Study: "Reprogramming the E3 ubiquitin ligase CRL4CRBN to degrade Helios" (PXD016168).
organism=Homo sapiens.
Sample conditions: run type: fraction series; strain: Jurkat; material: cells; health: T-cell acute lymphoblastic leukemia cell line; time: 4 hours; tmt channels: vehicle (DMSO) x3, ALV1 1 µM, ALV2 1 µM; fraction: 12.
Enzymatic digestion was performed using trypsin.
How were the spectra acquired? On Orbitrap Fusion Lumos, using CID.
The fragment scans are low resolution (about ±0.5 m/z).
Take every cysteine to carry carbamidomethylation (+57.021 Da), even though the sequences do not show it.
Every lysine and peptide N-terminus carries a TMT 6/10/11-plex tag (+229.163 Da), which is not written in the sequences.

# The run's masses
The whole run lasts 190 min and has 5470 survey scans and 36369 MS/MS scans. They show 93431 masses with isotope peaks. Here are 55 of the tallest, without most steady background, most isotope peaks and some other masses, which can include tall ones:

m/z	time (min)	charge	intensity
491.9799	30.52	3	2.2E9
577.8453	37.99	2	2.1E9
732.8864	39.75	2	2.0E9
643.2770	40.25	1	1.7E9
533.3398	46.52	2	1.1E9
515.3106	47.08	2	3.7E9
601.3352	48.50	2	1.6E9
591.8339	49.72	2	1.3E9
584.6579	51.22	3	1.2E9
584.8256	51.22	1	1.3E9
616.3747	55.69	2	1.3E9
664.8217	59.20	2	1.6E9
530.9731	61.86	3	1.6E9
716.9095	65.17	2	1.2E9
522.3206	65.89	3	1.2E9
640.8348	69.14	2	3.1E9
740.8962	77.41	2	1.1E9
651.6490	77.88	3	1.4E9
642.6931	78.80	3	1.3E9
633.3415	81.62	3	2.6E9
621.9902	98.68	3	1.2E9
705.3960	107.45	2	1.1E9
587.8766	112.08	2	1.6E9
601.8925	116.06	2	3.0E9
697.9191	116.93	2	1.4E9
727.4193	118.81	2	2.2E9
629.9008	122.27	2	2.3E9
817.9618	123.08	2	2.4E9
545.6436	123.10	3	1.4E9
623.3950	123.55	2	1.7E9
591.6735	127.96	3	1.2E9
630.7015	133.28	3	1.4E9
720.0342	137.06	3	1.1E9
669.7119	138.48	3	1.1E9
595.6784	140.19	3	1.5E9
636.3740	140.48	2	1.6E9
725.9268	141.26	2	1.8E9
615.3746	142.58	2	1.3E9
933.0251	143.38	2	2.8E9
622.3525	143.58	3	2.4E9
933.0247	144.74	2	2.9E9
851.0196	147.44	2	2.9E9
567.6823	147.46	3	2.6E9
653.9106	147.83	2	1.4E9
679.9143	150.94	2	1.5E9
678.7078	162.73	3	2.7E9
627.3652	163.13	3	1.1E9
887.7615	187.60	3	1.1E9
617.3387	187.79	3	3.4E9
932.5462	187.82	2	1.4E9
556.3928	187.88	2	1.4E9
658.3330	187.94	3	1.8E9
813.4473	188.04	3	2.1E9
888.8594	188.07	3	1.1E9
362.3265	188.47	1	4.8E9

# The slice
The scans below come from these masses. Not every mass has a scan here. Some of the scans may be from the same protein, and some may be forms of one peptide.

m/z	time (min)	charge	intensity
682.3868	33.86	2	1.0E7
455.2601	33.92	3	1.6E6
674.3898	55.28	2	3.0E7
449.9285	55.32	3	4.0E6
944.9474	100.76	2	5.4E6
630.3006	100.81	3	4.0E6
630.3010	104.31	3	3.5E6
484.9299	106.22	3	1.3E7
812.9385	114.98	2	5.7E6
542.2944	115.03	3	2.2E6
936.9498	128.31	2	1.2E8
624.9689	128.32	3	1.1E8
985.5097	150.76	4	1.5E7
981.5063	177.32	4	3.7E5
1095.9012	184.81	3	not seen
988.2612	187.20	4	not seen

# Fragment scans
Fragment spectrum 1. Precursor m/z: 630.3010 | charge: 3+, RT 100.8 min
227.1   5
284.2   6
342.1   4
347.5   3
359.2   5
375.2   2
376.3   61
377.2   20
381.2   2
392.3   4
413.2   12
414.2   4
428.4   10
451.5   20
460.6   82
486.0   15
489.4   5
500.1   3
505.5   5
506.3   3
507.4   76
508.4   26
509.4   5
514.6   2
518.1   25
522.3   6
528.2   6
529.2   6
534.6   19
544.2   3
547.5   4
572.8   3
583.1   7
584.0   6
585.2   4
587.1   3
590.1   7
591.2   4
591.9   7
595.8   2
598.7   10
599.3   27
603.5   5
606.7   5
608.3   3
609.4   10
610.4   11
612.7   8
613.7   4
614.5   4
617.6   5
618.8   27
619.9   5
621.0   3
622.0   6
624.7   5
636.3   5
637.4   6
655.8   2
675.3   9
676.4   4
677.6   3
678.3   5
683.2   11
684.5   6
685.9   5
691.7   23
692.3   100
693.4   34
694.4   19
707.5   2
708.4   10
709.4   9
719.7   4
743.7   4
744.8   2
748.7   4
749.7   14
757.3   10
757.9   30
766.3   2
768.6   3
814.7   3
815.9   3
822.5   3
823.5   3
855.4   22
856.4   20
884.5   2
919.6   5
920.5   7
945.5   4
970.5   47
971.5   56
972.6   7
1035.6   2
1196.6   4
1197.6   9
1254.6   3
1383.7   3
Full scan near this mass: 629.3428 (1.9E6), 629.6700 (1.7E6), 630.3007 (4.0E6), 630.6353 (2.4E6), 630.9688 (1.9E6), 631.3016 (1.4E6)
Potential peptides:
  EYWM[Oxidation]DPEGEMK	99%
Fragment ions: {"b1": 359.2, "y1": 376.3, "y1 isotope": 377.2, "b4++": 428.4, "y6++": 460.6, "b5++": 486.0, "y2-H2O": 489.4, "y2": 507.4, "y2 isotope": 508.4, "y7++": 518.1, "b2": 522.3, "b6++": 534.6, "b7++": 598.7, "y3": 636.3, "y9-H2O++ or y4-H2O": 675.3, "b9++": 691.7, "y4": 693.4, "y4 isotope": 694.4, "b3": 708.4, "y5": 822.5, "b4": 855.4, "y6": 919.6, "b5": 970.5, "b7": 1196.6}

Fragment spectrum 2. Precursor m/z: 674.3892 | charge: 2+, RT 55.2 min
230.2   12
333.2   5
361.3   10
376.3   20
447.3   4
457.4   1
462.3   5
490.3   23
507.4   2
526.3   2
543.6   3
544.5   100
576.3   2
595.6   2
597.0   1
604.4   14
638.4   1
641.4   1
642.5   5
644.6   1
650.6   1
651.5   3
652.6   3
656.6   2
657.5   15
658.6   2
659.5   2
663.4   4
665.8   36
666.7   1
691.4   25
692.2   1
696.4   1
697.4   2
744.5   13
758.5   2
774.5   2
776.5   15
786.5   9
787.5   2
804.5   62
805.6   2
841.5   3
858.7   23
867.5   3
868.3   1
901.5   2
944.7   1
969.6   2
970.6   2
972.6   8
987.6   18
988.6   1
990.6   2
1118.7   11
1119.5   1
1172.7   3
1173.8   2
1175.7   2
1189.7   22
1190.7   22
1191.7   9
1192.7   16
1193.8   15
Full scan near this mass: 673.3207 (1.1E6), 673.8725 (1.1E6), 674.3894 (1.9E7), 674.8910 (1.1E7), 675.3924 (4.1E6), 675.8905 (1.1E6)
Potential peptides:
  MENSLPAK	99%
Fragment ions: {"a1": 333.2, "b1": 361.3, "y1": 376.3, "y2": 447.3, "a2": 462.3, "b2": 490.3, "y3": 544.5, "b3": 604.4, "y4": 657.5, "y4 isotope": 658.6, "a4": 663.4, "precursor-H2O++": 665.8, "b4": 691.4, "y5": 744.5, "a5": 776.5, "b5-H2O": 786.5, "b5": 804.5, "b5 isotope": 805.6, "y6-NH3": 841.5, "y6": 858.7, "b6": 901.5, "b7": 972.6, "y7": 987.6, "y7 isotope": 988.6}

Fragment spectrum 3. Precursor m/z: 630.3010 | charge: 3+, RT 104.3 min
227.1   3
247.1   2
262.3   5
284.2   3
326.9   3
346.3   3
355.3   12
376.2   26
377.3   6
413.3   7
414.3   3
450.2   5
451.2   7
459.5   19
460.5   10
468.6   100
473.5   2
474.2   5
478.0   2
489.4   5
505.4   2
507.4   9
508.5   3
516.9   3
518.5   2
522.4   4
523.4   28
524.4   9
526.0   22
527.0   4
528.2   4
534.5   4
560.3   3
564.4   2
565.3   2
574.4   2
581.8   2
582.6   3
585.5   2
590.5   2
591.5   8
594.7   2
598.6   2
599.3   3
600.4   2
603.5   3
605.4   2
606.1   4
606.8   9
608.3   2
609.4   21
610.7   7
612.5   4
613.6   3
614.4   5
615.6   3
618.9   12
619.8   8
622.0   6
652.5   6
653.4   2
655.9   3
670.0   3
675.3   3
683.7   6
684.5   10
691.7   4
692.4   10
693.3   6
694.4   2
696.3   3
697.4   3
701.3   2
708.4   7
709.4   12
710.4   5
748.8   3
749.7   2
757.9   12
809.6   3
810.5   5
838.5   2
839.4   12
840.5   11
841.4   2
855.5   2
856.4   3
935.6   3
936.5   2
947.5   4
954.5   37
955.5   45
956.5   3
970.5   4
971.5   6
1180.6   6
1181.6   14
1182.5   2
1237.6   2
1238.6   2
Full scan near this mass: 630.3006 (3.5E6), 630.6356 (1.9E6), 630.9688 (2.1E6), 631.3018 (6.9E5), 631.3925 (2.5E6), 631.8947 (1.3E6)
Same precursor as scan 1, but 3 min later. A modification may sit on another residue here, which would move the fragments between the two sites. The peaks in common include that scan's b2, b3 and y1.
Potential peptides:
  EYWMDPEGEM[Oxidation]K	99%
Fragment ions: {"y4++": 355.3, "y1": 376.2, "y1 isotope": 377.3, "y6-H2O++": 459.5, "y6++": 468.6, "b2": 522.4, "y2": 523.4, "y2 isotope": 524.4, "y7++": 526.0, "y3": 652.5, "y3 isotope": 653.4, "y9++": 684.5, "y4-NH3": 692.4, "y4-NH3 isotope": 693.3, "b3": 708.4, "y4": 709.4, "y4 isotope": 710.4, "y5": 838.5, "b4": 839.4, "y6": 935.6, "b5": 954.5, "b7": 1180.6, "y8": 1181.6, "y8 isotope": 1182.5, "b8": 1237.6}

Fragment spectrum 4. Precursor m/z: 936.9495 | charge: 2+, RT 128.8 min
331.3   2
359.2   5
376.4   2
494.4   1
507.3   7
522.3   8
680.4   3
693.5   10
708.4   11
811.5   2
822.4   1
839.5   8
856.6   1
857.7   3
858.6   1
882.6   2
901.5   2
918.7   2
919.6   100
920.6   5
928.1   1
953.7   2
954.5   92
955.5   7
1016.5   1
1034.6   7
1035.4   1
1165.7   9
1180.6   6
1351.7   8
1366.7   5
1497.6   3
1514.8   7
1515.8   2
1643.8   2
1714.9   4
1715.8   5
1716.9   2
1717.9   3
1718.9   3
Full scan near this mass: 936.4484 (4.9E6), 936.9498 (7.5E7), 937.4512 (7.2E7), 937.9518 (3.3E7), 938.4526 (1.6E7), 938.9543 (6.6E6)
Relative to scan 1, the neutral mass is about 16.00 Da lighter. The peaks in common include that scan's b1, b2, b3, y1, y2, y4 and y6. Shifted by that mass: scan 1's b4 to 839.5, b5 to 954.5, b7 to 1180.6.
Potential peptides:
  EYWMDPEGEMK	99%
Fragment ions: {"a1": 331.3, "b1": 359.2, "y1": 376.4, "a2": 494.4, "y2": 507.3, "b2": 522.3, "a3": 680.4, "y4": 693.5, "b3": 708.4, "b4": 839.5, "y6-H2O": 901.5, "y6": 919.6, "y6 isotope": 920.6, "b5": 954.5, "b5 isotope": 955.5, "y7-H2O": 1016.5, "y7": 1034.6, "y8": 1165.7, "b7": 1180.6, "y9": 1351.7, "b9": 1366.7, "y10": 1514.8, "y10 isotope": 1515.8}

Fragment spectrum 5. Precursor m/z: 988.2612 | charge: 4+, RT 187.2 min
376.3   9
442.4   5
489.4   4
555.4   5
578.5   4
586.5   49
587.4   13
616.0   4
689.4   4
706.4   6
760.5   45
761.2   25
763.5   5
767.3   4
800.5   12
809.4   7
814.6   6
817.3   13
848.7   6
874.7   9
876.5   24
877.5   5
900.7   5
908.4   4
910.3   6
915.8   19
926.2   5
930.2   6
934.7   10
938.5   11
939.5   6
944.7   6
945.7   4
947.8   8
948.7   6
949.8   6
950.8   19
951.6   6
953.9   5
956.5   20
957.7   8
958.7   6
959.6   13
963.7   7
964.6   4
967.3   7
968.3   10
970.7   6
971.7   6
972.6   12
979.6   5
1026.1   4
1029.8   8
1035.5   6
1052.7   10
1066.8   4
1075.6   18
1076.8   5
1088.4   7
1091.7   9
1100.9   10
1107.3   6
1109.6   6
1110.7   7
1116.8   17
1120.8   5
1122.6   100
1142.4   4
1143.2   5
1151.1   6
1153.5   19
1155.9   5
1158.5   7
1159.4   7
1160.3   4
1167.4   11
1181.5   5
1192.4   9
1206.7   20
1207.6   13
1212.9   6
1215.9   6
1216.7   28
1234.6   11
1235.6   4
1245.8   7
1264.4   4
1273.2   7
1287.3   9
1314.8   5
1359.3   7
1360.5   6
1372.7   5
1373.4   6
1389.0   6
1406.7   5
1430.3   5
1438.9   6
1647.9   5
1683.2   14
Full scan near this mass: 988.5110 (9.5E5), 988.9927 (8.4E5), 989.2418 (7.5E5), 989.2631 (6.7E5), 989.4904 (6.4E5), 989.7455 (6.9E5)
Potential peptides:
  GQYQGLSQDPNSLS[Formyl]NLDQDLPNNMIHQVPIK	55%
  GQYQGLSQDPNS[Formyl]LSNLDQDLPNNMIHQVPIK	30%
The doubt is over which residue is modified.
Fragment ions under the best match: {"y1": 376.3, "y2": 489.4, "b3": 578.5, "y3": 586.5, "y3 isotope": 587.4, "b4-NH3": 689.4, "b4": 706.4, "y11++": 760.5, "b5": 763.5, "y12++": 817.3, "y13++": 874.7, "b6": 876.5, "b6 isotope": 877.5, "y14++": 938.5, "y6": 950.8, "b7": 963.7, "b7 isotope": 964.6, "y16++": 1052.7, "b8": 1091.7, "y17-H2O++": 1100.9, "y17++": 1109.6, "y18++": 1167.4, "b9": 1206.7, "b9 isotope": 1207.6, "y23++": 1430.3, "b28++": 1683.2}

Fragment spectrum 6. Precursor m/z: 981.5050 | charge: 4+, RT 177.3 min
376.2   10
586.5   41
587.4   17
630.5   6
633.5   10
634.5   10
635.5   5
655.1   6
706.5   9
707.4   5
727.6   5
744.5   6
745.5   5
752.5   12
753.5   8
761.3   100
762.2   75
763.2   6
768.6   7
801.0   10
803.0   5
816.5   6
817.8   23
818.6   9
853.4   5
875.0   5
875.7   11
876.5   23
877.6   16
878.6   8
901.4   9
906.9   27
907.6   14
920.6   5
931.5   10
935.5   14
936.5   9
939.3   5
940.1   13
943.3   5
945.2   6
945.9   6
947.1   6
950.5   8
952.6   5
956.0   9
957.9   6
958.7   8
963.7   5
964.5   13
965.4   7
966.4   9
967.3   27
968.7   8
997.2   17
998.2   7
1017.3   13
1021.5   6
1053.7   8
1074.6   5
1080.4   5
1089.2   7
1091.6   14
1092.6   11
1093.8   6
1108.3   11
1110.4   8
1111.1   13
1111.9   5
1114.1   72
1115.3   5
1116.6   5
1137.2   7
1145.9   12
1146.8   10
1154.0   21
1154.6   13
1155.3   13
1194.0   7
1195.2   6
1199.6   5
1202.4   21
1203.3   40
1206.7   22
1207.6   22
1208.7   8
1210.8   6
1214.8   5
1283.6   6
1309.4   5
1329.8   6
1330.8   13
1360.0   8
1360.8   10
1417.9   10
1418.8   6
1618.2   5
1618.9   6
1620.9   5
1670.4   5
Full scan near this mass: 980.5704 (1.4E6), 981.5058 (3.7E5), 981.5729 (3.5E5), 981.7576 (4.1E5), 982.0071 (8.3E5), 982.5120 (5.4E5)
Potential peptides:
  GQYQGLSQDPNSLSNLDQDLPN[Deamidated]NMIHQVPIK	50%
  GQYQGLSQDPNSLSNLDQDLPNN[Deamidated]MIHQVPIK	30%
The doubt is over which residue is modified.
Fragment ions under the best match: {"y1": 376.2, "y3": 586.5, "y3 isotope": 587.4, "y9++": 655.1, "b4": 706.5, "b4 isotope": 707.4, "y11++": 761.3, "y12++": 817.8, "y13++": 875.0, "b6": 876.5, "b6 isotope": 877.6, "a7": 935.5, "y6": 950.5, "b7": 963.7, "b16++": 966.4, "b8-NH3": 1074.6, "b8": 1091.6, "b8 isotope": 1092.6, "b19++": 1145.9, "y18++": 1154.0, "b20++": 1202.4, "b9": 1206.7, "b11": 1417.9, "b11 isotope": 1418.8}

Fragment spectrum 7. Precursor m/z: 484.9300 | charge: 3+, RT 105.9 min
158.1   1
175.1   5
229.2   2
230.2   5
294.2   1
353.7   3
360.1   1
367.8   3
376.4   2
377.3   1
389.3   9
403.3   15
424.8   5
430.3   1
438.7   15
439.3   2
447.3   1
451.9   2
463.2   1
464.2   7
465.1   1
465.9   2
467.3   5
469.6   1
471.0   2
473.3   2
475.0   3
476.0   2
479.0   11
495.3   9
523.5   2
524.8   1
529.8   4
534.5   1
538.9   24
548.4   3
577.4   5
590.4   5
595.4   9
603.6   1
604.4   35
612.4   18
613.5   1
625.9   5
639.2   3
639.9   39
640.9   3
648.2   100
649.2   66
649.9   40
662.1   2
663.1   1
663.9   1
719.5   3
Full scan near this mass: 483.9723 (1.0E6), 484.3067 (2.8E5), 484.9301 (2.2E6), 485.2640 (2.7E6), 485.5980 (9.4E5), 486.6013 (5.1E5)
Potential peptides:
  SSAENMDLK	50%
Fragment ions: {"precursor-H2O+++": 479.0, "y3": 604.4}

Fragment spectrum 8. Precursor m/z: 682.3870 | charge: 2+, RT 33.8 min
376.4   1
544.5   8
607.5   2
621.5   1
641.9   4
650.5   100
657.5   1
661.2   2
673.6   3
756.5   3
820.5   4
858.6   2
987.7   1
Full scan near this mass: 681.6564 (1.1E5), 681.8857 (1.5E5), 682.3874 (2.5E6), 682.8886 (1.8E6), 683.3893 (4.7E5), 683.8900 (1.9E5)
Relative to scan 2, the neutral mass is about 16.00 Da heavier. Shared peaks include scan 2's y1, y3, y4, y6 and y7. Moved by the same mass: that scan's b5 to 820.5.
Potential peptides:
  M[Oxidation]ENSLPAK	90%
Fragment ions: {"y1": 376.4, "y3": 544.5, "y4": 657.5, "precursor-H2O++": 673.6, "b5": 820.5, "y6": 858.6, "y7": 987.7}

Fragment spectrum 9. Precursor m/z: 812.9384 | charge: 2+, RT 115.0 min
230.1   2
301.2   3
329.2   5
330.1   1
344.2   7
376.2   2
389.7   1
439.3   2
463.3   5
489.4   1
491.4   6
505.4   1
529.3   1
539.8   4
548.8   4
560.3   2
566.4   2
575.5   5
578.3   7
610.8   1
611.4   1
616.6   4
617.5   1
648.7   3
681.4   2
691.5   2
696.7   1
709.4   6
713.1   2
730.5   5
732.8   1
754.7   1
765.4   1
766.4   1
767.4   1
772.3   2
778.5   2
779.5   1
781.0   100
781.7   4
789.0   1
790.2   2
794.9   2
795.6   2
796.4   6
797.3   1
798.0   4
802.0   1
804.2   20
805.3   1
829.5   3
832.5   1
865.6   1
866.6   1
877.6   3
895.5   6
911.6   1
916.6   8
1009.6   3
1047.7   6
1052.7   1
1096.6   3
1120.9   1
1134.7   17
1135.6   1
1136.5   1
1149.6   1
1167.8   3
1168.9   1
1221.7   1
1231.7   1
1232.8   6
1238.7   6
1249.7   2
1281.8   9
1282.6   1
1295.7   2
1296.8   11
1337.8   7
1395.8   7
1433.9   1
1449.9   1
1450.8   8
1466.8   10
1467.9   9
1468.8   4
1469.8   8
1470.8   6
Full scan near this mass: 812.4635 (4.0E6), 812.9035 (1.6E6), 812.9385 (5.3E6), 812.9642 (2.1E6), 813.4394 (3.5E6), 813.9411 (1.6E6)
Potential peptides:
  NFSMSVNSAAVLR	99%
Fragment ions: {"b1": 344.2, "a2": 463.3, "b2": 491.4, "b3": 578.3, "a4": 681.4, "b4": 709.4, "y7": 730.5, "b5": 796.4, "b5 isotope": 797.3, "precursor-H2O++": 804.2, "y8": 829.5, "b6-H2O": 877.6, "b6": 895.5, "y9": 916.6, "b7": 1009.6, "y10": 1047.7, "b8": 1096.6, "y11": 1134.7, "y11 isotope": 1135.6, "b9": 1167.8, "b9 isotope": 1168.9, "b10": 1238.7, "y12": 1281.8, "y12 isotope": 1282.6, "b11": 1337.8, "b12": 1450.8}

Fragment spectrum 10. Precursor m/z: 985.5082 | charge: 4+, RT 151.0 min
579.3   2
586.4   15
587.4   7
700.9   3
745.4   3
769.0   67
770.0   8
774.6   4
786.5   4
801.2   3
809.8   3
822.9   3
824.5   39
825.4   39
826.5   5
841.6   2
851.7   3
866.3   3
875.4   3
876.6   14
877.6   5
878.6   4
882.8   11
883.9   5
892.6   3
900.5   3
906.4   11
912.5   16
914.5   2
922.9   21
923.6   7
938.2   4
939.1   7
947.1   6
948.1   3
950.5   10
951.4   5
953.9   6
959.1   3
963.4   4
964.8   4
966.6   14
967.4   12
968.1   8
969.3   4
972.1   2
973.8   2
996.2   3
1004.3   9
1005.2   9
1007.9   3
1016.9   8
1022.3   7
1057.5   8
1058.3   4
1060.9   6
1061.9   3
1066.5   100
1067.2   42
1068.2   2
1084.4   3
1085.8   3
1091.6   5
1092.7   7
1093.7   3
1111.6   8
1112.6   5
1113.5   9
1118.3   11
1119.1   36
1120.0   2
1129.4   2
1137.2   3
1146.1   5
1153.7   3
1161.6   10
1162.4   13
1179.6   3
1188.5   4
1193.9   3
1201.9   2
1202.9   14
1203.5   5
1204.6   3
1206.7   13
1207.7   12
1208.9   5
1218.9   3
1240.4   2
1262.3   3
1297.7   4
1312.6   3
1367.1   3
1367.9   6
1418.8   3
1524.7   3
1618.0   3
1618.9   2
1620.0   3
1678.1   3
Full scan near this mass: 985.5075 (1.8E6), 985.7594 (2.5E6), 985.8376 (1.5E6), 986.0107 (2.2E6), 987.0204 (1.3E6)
Potential peptides:
  GQYQGLSQDPNSLSNLDQDLPNN[Deamidated]M[Oxidation]IHQVPIK	35%
  GQYQGLSQDPNSLSNLDQDLPN[Deamidated]NM[Oxidation]IHQVPIK	35%
  GQYQGLSQDPNSLSNLDQDLPNNM[Oxidation]IHQ[Deamidated]VPIK	15%
The doubt is over which residue is modified.
Fragment ions under the best match: {"y3": 586.4, "y3 isotope": 587.4, "y11++ or y18-H2O+++": 769.0, "b6": 876.6, "b6 isotope": 877.6, "y6 or y23+++": 950.5, "b16++": 966.6, "b8": 1091.6, "y17++": 1118.3, "y18++": 1161.6, "b9": 1206.7, "b9 isotope": 1207.7, "b13": 1618.0, "b13 isotope": 1618.9}

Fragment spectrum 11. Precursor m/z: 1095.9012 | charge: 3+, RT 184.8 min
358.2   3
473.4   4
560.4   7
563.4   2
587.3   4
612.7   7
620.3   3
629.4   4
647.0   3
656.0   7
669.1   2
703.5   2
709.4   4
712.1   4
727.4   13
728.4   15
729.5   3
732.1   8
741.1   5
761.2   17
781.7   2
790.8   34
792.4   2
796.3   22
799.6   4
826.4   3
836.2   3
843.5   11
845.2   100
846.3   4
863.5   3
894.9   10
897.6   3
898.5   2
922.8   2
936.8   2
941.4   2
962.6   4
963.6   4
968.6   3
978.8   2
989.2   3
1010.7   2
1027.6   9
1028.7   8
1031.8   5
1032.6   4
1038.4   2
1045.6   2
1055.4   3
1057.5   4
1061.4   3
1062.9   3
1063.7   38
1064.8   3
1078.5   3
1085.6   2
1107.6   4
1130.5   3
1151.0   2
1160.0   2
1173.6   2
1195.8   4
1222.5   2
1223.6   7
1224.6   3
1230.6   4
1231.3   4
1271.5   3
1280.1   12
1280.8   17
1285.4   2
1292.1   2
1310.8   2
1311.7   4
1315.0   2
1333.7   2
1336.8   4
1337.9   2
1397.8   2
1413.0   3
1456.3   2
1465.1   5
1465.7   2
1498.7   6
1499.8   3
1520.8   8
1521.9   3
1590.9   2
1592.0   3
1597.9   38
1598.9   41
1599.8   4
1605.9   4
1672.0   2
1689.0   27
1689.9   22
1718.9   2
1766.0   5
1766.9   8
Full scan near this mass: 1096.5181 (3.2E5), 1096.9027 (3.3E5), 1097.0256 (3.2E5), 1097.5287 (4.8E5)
Potential peptides:
  QPSWDPSPVSSTVPAPSPLSAAAVS[Phospho]PSK	98%
Fragment ions: {"b1": 358.2, "y3": 560.4, "y4-H3PO4": 629.4, "y4-H2O": 709.4, "y4": 727.4, "b4": 728.4, "b4 isotope": 729.5, "y13++": 761.2, "y15-H3PO4++ or y14++": 796.3, "y6-H3PO4": 799.6, "b5": 843.5, "y15++": 845.2, "y16++": 894.9, "y6": 897.6, "y6 isotope": 898.5, "y7": 968.6, "b7": 1027.6, "precursor-H3PO4+++": 1063.7, "b8-NH3": 1107.6, "b9": 1223.6, "b9 isotope": 1224.6, "b24++ or y24++": 1280.1, "b10": 1310.8, "y11": 1336.8, "y11 isotope": 1337.9, "b11": 1397.8, "b12": 1498.7, "b12 isotope": 1499.8, "y13": 1520.8, "y13 isotope": 1521.9, "y15-H3PO4": 1590.9, "b13": 1597.9, "b13 isotope": 1598.9, "y15": 1689.0, "y15 isotope": 1689.9, "b15": 1766.0}

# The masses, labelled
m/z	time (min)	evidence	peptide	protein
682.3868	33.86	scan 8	M[Oxidation]ENSLPAK	GIGYF2
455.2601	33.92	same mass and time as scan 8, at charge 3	M[Oxidation]ENSLPAK	GIGYF2
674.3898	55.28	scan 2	MENSLPAK	GIGYF2
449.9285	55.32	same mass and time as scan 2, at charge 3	MENSLPAK	GIGYF2
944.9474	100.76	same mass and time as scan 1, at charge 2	EYWM[Oxidation]DPEGEMK	SUB1
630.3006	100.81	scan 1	EYWM[Oxidation]DPEGEMK	SUB1
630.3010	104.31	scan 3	EYWMDPEGEM[Oxidation]K	SUB1
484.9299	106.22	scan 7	SSAENMDLK (uncertain)	RTN4, if the peptide is right
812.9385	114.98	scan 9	NFSMSVNSAAVLR	GIGYF2
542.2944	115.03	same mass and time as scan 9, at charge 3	NFSMSVNSAAVLR	GIGYF2
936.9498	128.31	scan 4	EYWMDPEGEMK	SUB1
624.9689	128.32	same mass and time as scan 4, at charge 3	EYWMDPEGEMK	SUB1
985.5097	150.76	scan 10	GQYQGLSQDPNSLSNLDQDLPNN[Deamidated]M[Oxidation]IHQVPIK (site uncertain)	UGGT1
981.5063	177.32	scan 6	GQYQGLSQDPNSLSNLDQDLPN[Deamidated]NMIHQVPIK (uncertain)	UGGT1, if the peptide is right
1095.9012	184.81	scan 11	QPSWDPSPVSSTVPAPSPLSAAAVS[Phospho]PSK	RTN4
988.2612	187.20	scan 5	GQYQGLSQDPNSLS[Formyl]NLDQDLPNNMIHQVPIK (site uncertain)	UGGT1

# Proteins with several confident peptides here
- Scans 2, 8 and 9: 2 peptides of GRB10-interacting GYF protein 2 (GIGYF2, Q6Y7W6). These scans cover residues 91-103 and 414-421 of its 1299 residues.